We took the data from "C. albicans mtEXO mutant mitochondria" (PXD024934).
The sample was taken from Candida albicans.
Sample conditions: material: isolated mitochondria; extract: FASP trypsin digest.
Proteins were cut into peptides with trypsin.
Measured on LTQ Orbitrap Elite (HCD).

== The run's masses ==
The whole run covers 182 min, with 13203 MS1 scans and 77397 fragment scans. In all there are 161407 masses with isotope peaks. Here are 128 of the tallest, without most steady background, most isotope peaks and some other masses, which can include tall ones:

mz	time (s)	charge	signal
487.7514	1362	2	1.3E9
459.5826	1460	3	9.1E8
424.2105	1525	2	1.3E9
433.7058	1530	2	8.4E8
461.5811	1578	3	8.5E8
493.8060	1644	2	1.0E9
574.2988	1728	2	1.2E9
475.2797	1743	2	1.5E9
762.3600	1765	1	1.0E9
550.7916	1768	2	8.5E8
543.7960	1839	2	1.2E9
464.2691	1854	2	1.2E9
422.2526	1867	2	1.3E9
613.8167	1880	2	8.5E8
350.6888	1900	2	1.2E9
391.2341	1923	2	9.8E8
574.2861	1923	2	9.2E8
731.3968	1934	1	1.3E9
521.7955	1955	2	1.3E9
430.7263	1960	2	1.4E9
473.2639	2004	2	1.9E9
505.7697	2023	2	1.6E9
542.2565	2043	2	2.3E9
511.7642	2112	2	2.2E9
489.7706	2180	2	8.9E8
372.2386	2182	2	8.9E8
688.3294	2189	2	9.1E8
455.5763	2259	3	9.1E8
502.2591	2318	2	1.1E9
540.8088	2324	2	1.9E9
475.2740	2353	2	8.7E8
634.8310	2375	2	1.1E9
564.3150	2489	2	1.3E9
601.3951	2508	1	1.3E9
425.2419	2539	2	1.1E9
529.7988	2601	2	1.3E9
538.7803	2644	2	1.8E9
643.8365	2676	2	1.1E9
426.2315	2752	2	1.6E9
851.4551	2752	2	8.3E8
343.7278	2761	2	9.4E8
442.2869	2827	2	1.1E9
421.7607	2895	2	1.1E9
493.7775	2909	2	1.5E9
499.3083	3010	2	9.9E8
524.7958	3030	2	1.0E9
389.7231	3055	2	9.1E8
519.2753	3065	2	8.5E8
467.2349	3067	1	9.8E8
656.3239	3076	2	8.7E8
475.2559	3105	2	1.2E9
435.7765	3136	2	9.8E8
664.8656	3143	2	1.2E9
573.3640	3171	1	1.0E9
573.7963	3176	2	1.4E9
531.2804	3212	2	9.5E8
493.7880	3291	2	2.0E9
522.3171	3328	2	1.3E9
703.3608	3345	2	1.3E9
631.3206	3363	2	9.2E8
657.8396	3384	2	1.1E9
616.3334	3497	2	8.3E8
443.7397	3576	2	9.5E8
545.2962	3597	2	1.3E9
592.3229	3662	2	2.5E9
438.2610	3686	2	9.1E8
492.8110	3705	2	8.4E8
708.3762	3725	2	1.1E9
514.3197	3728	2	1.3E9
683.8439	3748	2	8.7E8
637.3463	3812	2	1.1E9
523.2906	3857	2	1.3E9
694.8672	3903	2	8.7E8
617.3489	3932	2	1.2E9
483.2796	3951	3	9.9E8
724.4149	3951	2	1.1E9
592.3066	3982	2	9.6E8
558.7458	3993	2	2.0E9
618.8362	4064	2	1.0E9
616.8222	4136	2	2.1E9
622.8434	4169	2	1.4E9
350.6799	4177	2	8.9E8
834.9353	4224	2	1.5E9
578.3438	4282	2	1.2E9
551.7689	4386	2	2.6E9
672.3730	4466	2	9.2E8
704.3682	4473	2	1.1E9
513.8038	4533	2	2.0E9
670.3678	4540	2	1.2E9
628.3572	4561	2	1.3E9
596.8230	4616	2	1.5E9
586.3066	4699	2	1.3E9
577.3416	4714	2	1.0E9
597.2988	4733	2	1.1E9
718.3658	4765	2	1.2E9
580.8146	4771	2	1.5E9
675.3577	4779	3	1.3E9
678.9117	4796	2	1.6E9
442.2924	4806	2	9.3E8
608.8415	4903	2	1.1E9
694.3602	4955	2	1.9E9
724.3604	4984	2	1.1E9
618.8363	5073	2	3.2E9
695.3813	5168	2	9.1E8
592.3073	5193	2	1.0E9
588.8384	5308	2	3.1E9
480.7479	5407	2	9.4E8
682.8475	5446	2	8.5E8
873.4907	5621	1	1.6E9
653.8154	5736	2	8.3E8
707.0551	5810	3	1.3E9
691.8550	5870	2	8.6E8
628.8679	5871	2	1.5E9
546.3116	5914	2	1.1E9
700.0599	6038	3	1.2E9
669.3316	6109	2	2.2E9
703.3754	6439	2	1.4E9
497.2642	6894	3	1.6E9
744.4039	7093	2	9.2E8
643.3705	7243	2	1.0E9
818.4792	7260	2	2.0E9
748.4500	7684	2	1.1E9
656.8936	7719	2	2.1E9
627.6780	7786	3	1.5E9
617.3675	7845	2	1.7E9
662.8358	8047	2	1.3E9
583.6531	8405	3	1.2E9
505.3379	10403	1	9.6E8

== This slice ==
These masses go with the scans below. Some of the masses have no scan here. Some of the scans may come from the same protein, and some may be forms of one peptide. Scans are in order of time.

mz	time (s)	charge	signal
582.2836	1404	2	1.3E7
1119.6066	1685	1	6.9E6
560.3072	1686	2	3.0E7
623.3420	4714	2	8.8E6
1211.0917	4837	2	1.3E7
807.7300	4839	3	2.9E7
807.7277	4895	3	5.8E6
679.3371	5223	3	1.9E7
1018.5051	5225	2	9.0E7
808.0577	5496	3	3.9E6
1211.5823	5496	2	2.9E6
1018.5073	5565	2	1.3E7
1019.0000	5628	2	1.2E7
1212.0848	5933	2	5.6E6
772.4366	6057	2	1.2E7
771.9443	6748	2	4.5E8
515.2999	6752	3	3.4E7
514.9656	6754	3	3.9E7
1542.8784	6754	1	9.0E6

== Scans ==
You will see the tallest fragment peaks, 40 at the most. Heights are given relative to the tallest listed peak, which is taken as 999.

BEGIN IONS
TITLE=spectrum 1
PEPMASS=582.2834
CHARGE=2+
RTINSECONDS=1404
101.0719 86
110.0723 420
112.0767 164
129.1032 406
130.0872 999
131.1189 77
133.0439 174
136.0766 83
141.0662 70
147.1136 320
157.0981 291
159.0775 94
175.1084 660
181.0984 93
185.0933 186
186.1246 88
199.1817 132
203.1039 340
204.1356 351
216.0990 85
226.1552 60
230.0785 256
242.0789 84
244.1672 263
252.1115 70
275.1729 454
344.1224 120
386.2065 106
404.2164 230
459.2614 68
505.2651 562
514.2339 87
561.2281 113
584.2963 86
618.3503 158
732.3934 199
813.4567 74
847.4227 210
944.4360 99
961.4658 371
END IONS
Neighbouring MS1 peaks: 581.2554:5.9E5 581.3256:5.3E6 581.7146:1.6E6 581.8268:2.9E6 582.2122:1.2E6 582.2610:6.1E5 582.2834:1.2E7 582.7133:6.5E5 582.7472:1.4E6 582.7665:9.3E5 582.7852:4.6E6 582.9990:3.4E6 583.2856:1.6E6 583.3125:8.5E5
Rank 1: TTNDNITEAGK
Certainty: confident
Competing matches: none
From: Cytochrome b-c1 complex reductase subunit, mitochondrial (COR1, A0A1D8PP59)
Interpreted peaks: y1-H2O 129.1032; y1-NH3 130.0872; y1 147.1136; a2 175.1084; b2-H2O 185.0933; y2-H2O 186.1246; b2 203.1039; y2 204.1356; internal-TN 216.0990; internal-ND 230.0785; y3 275.1729; internal-NDN 344.1224; y4-H2O 386.2065; y4 404.2164; y5 505.2651; y6 618.3503; y7 732.3934; y8 847.4227; y9-NH3 944.4360; y9 961.4658

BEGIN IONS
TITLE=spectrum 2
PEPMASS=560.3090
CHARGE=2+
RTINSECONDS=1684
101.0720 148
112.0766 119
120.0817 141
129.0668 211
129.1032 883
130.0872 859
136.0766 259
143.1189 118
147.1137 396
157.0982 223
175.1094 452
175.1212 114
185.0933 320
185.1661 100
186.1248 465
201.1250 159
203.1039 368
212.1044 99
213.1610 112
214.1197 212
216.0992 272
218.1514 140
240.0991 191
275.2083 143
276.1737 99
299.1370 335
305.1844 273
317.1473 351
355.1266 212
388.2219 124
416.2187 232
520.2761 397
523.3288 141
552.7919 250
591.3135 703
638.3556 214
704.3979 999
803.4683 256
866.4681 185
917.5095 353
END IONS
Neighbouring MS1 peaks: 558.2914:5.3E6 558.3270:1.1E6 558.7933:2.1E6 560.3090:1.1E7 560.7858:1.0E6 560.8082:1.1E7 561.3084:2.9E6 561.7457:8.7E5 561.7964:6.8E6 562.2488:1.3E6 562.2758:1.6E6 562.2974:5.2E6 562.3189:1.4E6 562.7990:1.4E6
Rank 1: TTNVLASQSAK
Certainty: confident
Competing matches: none
From: Cytochrome b-c1 complex reductase subunit, mitochondrial (COR1, A0A1D8PP59)
Interpreted peaks: immonium Q 101.0720; y1-H2O 129.1032; y1-NH3 130.0872; y1 147.1137; a2 175.1094; b2-H2O 185.0933; internal-VL-CO 185.1661; internal-NV-CO 186.1248; y2-NH3 201.1250; b2 203.1039; internal-VL 213.1610; internal-NV 214.1197; internal-TN 216.0992; y2 218.1514; b3-H2O 299.1370; y3 305.1844; b3 317.1473; a4 388.2219; b4 416.2187; y5 520.2761; y6 591.3135; y7 704.3979; y8 803.4683; y9 917.5095

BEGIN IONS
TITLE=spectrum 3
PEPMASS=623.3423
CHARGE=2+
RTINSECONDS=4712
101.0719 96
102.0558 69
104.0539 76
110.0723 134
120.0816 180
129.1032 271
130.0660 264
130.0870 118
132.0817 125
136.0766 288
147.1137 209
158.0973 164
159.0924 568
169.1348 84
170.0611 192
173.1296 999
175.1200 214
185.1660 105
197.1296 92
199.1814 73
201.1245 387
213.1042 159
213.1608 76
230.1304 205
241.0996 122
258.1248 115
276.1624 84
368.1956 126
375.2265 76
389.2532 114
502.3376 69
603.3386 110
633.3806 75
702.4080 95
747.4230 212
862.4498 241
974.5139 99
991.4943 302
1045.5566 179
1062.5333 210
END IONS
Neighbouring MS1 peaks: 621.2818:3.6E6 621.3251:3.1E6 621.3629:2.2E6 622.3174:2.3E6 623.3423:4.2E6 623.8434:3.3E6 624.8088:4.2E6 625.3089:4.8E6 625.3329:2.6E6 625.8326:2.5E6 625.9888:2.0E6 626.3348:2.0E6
Rank 1: SIASNAVDIVEK
Certainty: confident
Competing matches: none
From: Cytochrome b-c1 complex reductase subunit, mitochondrial (COR1, A0A1D8PP59)
Interpreted peaks: immonium E 102.0558; y1-H2O 129.1032; y1-NH3 130.0870; y1 147.1137; a2 173.1296; b2 201.1245; y3 375.2265; y5 603.3386; y6 702.4080; y9 974.5139; y10 1045.5566

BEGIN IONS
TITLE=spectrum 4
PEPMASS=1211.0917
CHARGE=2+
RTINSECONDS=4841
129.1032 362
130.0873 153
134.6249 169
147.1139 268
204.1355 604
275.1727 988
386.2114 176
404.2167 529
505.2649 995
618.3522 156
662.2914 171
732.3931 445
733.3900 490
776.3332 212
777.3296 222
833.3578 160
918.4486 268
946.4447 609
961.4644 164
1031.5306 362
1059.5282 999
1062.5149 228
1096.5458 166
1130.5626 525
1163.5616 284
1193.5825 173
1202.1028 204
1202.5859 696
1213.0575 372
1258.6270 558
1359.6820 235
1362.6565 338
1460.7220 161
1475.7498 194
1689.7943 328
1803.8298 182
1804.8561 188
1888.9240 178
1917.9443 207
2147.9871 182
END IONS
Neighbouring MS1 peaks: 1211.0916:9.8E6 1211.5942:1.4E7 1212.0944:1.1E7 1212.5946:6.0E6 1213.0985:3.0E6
Against scan 1, the neutral mass is about 1257.62 Da heavier. Shared peaks include scan 1's y1, y2, y3, y4, y5, y6, y7 and y9. Moved by the same mass: scan 1's b2 to 1460.7220 (b13 here).
Rank 1: NDREFNGIIAQTTNDNITEAGK
Certainty: confident
Competing matches: none
From: Cytochrome b-c1 complex reductase subunit, mitochondrial (COR1, A0A1D8PP59)
Interpreted peaks: y1-H2O 129.1032; y1-NH3 130.0873; y1 147.1139; y2 204.1355; y3 275.1727; y4 404.2167; y5 505.2649; y6 618.3522; b5 662.2914; y7 732.3931; b6 776.3332; b7 833.3578; a8 918.4486; b8 946.4447; y9 961.4644; a9 1031.5306; b9 1059.5282; y10 1062.5149; b10 1130.5626; y11 1163.5616; parent-NH3 2+ 1202.5859; b11 1258.6270; b12 1359.6820; y13 1362.6565; b13 1460.7220; y14 1475.7498; b15 1689.7943; b16 1803.8298

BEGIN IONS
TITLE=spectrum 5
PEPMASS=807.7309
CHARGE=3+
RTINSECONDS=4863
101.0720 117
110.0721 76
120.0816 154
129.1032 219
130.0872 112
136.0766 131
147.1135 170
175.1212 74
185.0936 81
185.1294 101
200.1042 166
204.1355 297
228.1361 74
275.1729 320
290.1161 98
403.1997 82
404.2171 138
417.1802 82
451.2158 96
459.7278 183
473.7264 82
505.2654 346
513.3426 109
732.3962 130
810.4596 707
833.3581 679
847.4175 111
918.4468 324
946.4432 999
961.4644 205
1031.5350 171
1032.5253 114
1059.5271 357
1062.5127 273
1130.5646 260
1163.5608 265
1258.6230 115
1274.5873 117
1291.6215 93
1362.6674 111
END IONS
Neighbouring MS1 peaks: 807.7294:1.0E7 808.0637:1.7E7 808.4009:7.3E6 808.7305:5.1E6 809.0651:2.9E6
Same neutral mass as scan 4, in a different charge state and at about the same time. Recurring here: scan 4's y3, y4, y5, y7, y9, y10, y11 and y13.
Rank 1: NDREFNGIIAQTTNDNITEAGK
Certainty: confident
Competing matches: none
From: Cytochrome b-c1 complex reductase subunit, mitochondrial (COR1, A0A1D8PP59)
Interpreted peaks: immonium Q 101.0720; immonium F 120.0816; y1-H2O 129.1032; y1-NH3 130.0872; y1 147.1135; internal-IA 185.1294; internal-AQ 200.1042; y2 204.1355; internal-NI 228.1361; y3 275.1729; y4 404.2171; b7 2+ 417.1802; b8 2+ 473.7264; y5 505.2654; y7 732.3962; b7 833.3581; y8 847.4175; a8 918.4468; b8 946.4432; y9 961.4644; a9 1031.5350; b9 1059.5271; y10 1062.5127; b10 1130.5646; y11 1163.5608; b11 1258.6230; y12-NH3 1274.5873; y12 1291.6215; y13 1362.6674

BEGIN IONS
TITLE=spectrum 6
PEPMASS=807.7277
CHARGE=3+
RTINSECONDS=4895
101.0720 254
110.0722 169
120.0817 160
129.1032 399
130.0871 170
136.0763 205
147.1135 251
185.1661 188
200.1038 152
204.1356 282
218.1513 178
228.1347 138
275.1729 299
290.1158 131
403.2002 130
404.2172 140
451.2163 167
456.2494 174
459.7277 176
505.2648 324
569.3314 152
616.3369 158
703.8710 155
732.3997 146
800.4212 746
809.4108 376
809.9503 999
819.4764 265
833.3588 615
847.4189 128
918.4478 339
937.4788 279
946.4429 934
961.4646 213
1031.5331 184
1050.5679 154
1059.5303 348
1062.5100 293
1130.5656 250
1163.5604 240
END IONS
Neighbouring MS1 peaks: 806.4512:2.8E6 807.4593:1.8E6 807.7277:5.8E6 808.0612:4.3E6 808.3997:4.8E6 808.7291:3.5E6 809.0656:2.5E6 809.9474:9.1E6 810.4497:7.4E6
Same neutral mass as scan 4, in a different charge state. The peaks in common include that scan's y2, y3, y4, y5, y7, y9, y10 and y11.
Rank 1: NDREFNGIIAQTTNDNITEAGK
Certainty: confident
Competing matches: none
From: Cytochrome b-c1 complex reductase subunit, mitochondrial (COR1, A0A1D8PP59)
Interpreted peaks: immonium Q 101.0720; immonium F 120.0817; y1-H2O 129.1032; y1-NH3 130.0871; y1 147.1135; internal-AQ 200.1038; y2 204.1356; internal-NI 228.1347; y3 275.1729; y4 404.2172; y5 505.2648; y7 732.3997; b7 833.3588; y8 847.4189; a8 918.4478; b8 946.4429; y9 961.4646; a9 1031.5331; b9 1059.5303; y10 1062.5100; b10 1130.5656; y11 1163.5604

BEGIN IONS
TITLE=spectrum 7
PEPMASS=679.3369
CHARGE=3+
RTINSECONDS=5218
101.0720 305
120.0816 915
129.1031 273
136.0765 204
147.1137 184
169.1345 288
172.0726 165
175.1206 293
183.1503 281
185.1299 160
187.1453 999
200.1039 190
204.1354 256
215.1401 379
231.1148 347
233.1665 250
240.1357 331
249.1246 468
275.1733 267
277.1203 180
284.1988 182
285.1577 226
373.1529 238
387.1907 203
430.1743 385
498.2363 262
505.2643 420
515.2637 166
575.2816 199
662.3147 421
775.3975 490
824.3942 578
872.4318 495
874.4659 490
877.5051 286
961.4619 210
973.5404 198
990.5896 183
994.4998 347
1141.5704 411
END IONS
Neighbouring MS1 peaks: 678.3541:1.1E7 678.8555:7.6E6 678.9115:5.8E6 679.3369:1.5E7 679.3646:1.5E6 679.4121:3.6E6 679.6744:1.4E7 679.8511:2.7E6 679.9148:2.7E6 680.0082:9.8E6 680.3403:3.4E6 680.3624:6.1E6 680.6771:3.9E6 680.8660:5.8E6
Against scan 6, the neutral mass is about 385.17 Da lighter. The peaks in common include that scan's y1, y2, y3, y5 and y9.
Rank 1: EFNGIIAQTTNDNITEAGK
Certainty: probable
Competing matches: none
From: Cytochrome b-c1 complex reductase subunit, mitochondrial (COR1, A0A1D8PP59)
Interpreted peaks: immonium Q 101.0720; immonium F 120.0816; y1-H2O 129.1031; y1 147.1137; y2 204.1354; a2 249.1246; y3 275.1733; b2 277.1203; internal-GII 284.1988; internal-NGI 285.1577; b3-H2O 373.1529; y4-NH3 387.1907; b4-H2O 430.1743; y5 505.2643; y9 961.4619

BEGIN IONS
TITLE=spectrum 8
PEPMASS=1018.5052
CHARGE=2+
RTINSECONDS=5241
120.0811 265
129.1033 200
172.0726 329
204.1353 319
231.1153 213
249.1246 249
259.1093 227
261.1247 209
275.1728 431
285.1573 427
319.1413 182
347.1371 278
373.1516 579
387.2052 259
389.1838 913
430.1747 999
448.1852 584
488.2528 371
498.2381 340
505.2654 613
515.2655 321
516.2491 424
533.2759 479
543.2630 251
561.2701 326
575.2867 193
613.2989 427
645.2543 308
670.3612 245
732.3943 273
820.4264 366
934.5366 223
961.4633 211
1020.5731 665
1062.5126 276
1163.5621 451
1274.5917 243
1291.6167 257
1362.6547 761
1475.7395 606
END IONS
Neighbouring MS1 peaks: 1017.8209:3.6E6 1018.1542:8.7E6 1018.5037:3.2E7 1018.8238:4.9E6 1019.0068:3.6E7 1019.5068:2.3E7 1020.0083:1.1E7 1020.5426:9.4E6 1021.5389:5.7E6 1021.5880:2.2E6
The same neutral mass as scan 7, at another charge and at about the same time. The peaks in common include scan 7's y2, y3, y5 and y9.
Rank 1: EFNGIIAQTTNDNITEAGK
Certainty: confident
Competing matches: none
From: Cytochrome b-c1 complex reductase subunit, mitochondrial (COR1, A0A1D8PP59)
Interpreted peaks: immonium F 120.0811; y1-H2O 129.1033; internal-NG 172.0726; y2 204.1353; a2 249.1246; b2-H2O 259.1093; y3 275.1728; internal-NGI 285.1573; internal-FNG 319.1413; b3-H2O 373.1516; b4-H2O 430.1747; b4 448.1852; y5 505.2654; a5 533.2759; b5-H2O 543.2630; b5 561.2701; y7 732.3943; y9 961.4633; y10 1062.5126; y11 1163.5621; y12-NH3 1274.5917; y12 1291.6167; y13 1362.6547; y14 1475.7395

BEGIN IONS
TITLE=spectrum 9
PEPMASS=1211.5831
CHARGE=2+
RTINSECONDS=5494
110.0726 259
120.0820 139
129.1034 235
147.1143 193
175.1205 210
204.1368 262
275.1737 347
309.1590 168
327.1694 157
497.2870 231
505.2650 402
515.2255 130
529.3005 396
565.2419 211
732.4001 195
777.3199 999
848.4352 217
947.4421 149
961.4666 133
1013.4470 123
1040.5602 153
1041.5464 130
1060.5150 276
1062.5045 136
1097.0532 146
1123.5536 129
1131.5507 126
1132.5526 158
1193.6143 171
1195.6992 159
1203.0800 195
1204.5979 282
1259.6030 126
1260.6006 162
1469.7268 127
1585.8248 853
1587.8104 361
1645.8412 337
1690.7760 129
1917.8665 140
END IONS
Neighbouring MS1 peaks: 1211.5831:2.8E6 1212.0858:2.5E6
Against scan 5, the neutral mass is about 0.98 Da heavier. Shared peaks include scan 5's y1, y2, y3, y5, y7, y9 and y10. Moved by the same mass: scan 5's b8 to 947.4421, b9 to 1060.5150, b10 to 1131.5507, b11 to 1259.6030.
Rank 1: NDREFN(+0.98)GIIAQTTNDNITEAGK
Certainty: confident
Competing matches: none
From: Cytochrome b-c1 complex reductase subunit, mitochondrial (COR1, A0A1D8PP59)
Interpreted peaks: immonium F 120.0820; y1-H2O 129.1034; y1 147.1143; y2 204.1368; y3 275.1737; y5 505.2650; b4 515.2255; y7 732.4001; b6 777.3199; b8 947.4421; y9 961.4666; b9 1060.5150; y10 1062.5045; y20 2+ 1097.0532; b10 1131.5507; b10 M+1 1132.5526; parent-NH3 2+ 1203.0800; b11 1259.6030; b11 M+1 1260.6006; y16 1645.8412; b15 1690.7760

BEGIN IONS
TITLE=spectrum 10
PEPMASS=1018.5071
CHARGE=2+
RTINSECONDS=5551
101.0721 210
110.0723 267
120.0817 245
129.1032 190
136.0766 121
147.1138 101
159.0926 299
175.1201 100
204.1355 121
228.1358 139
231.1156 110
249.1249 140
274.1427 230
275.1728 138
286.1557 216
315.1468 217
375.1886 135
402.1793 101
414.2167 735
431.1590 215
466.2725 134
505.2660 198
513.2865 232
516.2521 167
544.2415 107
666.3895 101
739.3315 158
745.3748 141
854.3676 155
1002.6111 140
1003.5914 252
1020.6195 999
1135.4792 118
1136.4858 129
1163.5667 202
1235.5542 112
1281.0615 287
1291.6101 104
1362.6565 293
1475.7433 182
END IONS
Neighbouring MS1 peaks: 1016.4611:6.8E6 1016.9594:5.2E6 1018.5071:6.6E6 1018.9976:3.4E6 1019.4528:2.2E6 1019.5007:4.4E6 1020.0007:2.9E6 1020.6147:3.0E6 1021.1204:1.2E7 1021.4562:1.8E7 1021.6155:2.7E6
Same precursor as scan 8, but 5 min later. Recurring here: scan 8's y2, y3, y5, y11, y12, y13 and y14.
Rank 1: EFNGIIAQTTNDNITEAGK
Certainty: probable
Competing matches: none
From: Cytochrome b-c1 complex reductase subunit, mitochondrial (COR1, A0A1D8PP59)
Interpreted peaks: immonium Q 101.0721; immonium F 120.0817; y1-H2O 129.1032; y1 147.1138; y2 204.1355; a2 249.1249; y3 275.1728; b4-NH3 431.1590; y5 505.2660; b5-NH3 544.2415; y11 1163.5667; y12 1291.6101; y13 1362.6565; y14 1475.7433

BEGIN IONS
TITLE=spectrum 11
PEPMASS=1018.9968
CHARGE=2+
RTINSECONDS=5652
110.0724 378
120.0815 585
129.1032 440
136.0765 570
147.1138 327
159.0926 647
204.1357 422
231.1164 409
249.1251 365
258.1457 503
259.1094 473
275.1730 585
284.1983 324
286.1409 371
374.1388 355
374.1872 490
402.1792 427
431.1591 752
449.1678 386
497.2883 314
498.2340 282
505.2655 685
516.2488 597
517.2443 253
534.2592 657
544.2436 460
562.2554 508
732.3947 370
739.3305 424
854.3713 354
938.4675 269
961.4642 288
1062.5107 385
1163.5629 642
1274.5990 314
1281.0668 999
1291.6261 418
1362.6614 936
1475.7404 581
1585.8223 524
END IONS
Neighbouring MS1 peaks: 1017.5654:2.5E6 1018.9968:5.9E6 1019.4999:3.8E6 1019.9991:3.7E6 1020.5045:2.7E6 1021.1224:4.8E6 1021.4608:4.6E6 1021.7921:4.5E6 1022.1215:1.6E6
Compared with scan 10, the neutral mass is about 0.98 Da heavier. The peaks in common include that scan's y1, y2, y3, y5, y11, y12, y13 and y14.
Rank 1: EFN(+0.98)GIIAQTTNDNITEAGK
Certainty: confident
Competing matches: none
From: Cytochrome b-c1 complex reductase subunit, mitochondrial (COR1, A0A1D8PP59)
Interpreted peaks: immonium F 120.0815; y1-H2O 129.1032; y1 147.1138; y2 204.1357; a2 249.1251; y3-NH3 258.1457; b2-H2O 259.1094; y3 275.1730; internal-GII 284.1983; internal-N(+0.98)GI 286.1409; b3-H2O 374.1388; b4-H2O 431.1591; b4 449.1678; y5 505.2655; a5 534.2592; b5-H2O 544.2436; b5 562.2554; y7 732.3947; y9 961.4642; y10 1062.5107; y11 1163.5629; y12-NH3 1274.5990; y12 1291.6261; y13 1362.6614; y14 1475.7404

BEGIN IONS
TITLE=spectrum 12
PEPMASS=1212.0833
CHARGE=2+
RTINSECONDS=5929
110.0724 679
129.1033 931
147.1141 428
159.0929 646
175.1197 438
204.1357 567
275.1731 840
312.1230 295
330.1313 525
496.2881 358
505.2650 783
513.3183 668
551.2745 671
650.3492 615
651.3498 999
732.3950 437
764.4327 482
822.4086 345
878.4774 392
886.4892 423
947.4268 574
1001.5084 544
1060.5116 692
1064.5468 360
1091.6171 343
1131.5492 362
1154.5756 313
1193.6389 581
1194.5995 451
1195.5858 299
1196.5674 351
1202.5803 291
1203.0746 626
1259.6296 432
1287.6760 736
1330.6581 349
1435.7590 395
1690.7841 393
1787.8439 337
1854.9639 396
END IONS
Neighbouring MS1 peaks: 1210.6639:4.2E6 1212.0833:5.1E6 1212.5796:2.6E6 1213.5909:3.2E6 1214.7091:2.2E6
Rank 1: NDREFN(+0.98)GIIAQTTNDNITEAGK isolated at M+1
Certainty: possible
Competing matches: N(+0.98)DREFNGIIAQTTNDNITEAGK isolated at M+1 (unlikely)
From: Cytochrome b-c1 complex reductase subunit, mitochondrial (COR1, A0A1D8PP59), if the peptide is right
Interpreted peaks (first sequence): y1-H2O 129.1033; y1 147.1141; y2 204.1357; y3 275.1731; y5 505.2650; y7 732.3950; b8 947.4268; b9 1060.5116; b10 1131.5492; parent-H2O 2+ 1202.5803; parent-NH3 2+ 1203.0746; b15 1690.7841

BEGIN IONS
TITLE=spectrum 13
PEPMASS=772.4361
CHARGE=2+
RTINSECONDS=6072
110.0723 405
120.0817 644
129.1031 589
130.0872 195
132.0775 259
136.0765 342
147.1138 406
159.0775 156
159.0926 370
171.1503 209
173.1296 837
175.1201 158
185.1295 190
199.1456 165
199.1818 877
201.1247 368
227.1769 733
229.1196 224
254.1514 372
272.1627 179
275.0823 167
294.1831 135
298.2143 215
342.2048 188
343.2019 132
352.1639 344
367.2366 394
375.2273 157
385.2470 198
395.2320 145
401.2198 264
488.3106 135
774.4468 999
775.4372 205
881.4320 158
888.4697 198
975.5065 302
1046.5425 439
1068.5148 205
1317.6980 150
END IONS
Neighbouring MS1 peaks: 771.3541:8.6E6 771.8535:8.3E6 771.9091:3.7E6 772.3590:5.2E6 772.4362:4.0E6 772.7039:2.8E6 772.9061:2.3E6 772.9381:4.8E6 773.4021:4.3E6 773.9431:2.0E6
Rank 1: LIASIASN(+0.98)AVDIVEK
Certainty: probable
Competing matches: none
From: Cytochrome b-c1 complex reductase subunit, mitochondrial (COR1, A0A1D8PP59)
Interpreted peaks: y1-H2O 129.1031; y1-NH3 130.0872; y1 147.1138; a2 199.1818; b2 227.1769; internal-IAS-H2O 254.1514; internal-IAS 272.1627; b3 298.2143; internal-IVE 342.2048; internal-ASIA 343.2019; b4-H2O 367.2366; y3 375.2273; b4 385.2470; y4 488.3106; y8 888.4697; y9 975.5065; y10 1046.5425; y13 1317.6980

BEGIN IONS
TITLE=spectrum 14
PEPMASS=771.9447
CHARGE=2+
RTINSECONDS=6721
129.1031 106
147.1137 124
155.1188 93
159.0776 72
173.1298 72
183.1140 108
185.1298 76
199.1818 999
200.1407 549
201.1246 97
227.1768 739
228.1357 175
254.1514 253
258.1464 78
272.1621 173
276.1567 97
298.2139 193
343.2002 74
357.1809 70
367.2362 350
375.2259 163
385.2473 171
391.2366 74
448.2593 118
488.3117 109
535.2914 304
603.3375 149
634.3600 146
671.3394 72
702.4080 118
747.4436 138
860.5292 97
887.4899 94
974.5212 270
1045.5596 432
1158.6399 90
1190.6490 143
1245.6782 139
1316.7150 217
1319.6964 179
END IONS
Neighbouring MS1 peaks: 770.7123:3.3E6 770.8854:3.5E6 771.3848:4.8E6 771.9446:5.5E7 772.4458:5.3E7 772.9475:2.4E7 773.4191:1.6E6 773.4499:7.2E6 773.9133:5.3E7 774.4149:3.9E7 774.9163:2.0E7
Against scan 13, this peptide measures about 0.98 Da lighter. Recurring here: that scan's b2, b3, b4, y1, y3 and y4. Shifted by that mass: that scan's y8 to 887.4899, y9 to 974.5212, y10 to 1045.5596, y13 to 1316.7150.
Rank 1: LIASIASNAVDIVEK
Certainty: confident
Competing matches: none
From: Cytochrome b-c1 complex reductase subunit, mitochondrial (COR1, A0A1D8PP59)
Interpreted peaks: y1-H2O 129.1031; y1 147.1137; internal-AS 159.0776; internal-SI-CO 173.1298; internal-SI-H2O 183.1140; internal-IA 185.1298; a2 199.1818; internal-SI 201.1246; b2 227.1768; internal-IAS-H2O 254.1514; y2-H2O 258.1464; internal-IAS 272.1621; y2 276.1567; b3 298.2139; internal-ASIA 343.2002; b4-H2O 367.2362; y3 375.2259; b4 385.2473; y4 488.3117; y5 603.3375; y6 702.4080; y8 887.4899; y9 974.5212; y10 1045.5596; y11 1158.6399; y12 1245.6782; y13 1316.7150

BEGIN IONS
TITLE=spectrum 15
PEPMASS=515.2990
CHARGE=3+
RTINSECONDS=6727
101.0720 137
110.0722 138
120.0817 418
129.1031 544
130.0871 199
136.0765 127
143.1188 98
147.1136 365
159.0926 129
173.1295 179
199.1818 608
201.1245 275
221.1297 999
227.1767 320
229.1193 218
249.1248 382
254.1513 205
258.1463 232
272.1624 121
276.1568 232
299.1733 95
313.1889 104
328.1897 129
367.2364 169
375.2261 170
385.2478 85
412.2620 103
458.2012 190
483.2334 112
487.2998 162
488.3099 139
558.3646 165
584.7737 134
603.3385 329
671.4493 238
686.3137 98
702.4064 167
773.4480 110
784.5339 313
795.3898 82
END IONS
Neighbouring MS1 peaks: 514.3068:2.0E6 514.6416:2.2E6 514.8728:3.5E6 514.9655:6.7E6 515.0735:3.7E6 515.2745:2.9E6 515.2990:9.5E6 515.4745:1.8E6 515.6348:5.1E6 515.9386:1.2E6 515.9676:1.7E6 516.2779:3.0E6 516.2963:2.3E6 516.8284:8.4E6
Rank 1: LIASIASNAVDIVEK isolated at M+1
Certainty: confident
Competing matches: none
From: Cytochrome b-c1 complex reductase subunit, mitochondrial (COR1, A0A1D8PP59)
Interpreted peaks: y1-H2O 129.1031; y1-NH3 130.0871; y1 147.1136; a2 199.1818; b2 227.1767; internal-IAS-H2O 254.1513; y2-H2O 258.1463; internal-IAS 272.1624; y2 276.1568; internal-VDI 328.1897; b4-H2O 367.2364; y3 375.2261; b4 385.2478; y4 488.3099; y5 603.3385; y6 702.4064; y7 773.4480

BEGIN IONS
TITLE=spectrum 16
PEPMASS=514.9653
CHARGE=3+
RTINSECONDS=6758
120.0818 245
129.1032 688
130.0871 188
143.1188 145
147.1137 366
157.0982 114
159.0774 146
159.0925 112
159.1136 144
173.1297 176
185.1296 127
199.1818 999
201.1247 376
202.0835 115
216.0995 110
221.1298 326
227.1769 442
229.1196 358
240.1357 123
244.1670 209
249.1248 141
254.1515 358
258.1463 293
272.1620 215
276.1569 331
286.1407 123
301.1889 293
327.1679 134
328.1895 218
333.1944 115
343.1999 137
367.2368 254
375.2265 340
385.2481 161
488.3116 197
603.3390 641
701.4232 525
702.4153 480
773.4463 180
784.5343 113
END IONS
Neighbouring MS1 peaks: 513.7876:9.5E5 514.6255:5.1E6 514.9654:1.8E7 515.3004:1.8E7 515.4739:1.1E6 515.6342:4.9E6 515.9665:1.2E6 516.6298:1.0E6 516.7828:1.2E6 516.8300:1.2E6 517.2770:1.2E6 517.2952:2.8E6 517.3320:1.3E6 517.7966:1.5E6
The same neutral mass as scan 14, at another charge. The peaks in common include scan 14's b2, b4, y1, y2, y3, y4, y5 and y6.
Rank 1: LIASIASNAVDIVEK
Certainty: confident
Competing matches: none
From: Cytochrome b-c1 complex reductase subunit, mitochondrial (COR1, A0A1D8PP59)
Interpreted peaks: y1-H2O 129.1032; y1-NH3 130.0871; y1 147.1137; internal-AS 159.0774; internal-SI-CO 173.1297; internal-IA 185.1296; a2 199.1818; internal-SI 201.1247; internal-SN 202.0835; b2 227.1769; internal-DI 229.1196; internal-IAS-H2O 254.1515; y2-H2O 258.1463; internal-IAS 272.1620; y2 276.1569; internal-AVD 286.1407; internal-VDI 328.1895; internal-ASIA 343.1999; b4-H2O 367.2368; y3 375.2265; b4 385.2481; y4 488.3116; y5 603.3390; y6 702.4153; y7 773.4463

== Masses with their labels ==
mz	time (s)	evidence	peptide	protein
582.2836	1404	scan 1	TTNDNITEAGK	COR1
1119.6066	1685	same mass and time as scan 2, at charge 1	TTNVLASQSAK	COR1
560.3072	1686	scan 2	TTNVLASQSAK	COR1
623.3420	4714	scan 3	SIASNAVDIVEK	COR1
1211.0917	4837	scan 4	NDREFNGIIAQTTNDNITEAGK	COR1
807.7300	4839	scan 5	NDREFNGIIAQTTNDNITEAGK	COR1
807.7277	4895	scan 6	NDREFNGIIAQTTNDNITEAGK	COR1
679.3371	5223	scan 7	EFNGIIAQTTNDNITEAGK	COR1
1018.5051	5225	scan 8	EFNGIIAQTTNDNITEAGK	COR1
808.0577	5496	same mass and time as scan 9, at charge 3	NDREFN(+0.98)GIIAQTTNDNITEAGK	COR1
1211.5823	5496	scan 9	NDREFN(+0.98)GIIAQTTNDNITEAGK	COR1
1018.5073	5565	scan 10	EFNGIIAQTTNDNITEAGK	COR1
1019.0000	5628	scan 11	EFN(+0.98)GIIAQTTNDNITEAGK	COR1
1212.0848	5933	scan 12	NDREFN(+0.98)GIIAQTTNDNITEAGK isolated at M+1 (uncertain)	COR1, if the peptide is right
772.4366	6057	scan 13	LIASIASN(+0.98)AVDIVEK	COR1
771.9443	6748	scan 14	LIASIASNAVDIVEK	COR1
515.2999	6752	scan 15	LIASIASNAVDIVEK isolated at M+1	COR1
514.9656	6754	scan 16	LIASIASNAVDIVEK	COR1
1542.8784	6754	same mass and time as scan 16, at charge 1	LIASIASNAVDIVEK	COR1

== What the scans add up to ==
- Scans 1, 2, 3, 4, 5, 6, 7, 8, 9, 10, 11, 13, 14, 15 and 16: 6 peptides of Cytochrome b-c1 complex reductase subunit, mitochondrial (COR1, A0A1D8PP59). These scans cover residues 67-77 and 85-121 of its 439 residues. Scan 12 may belong here too.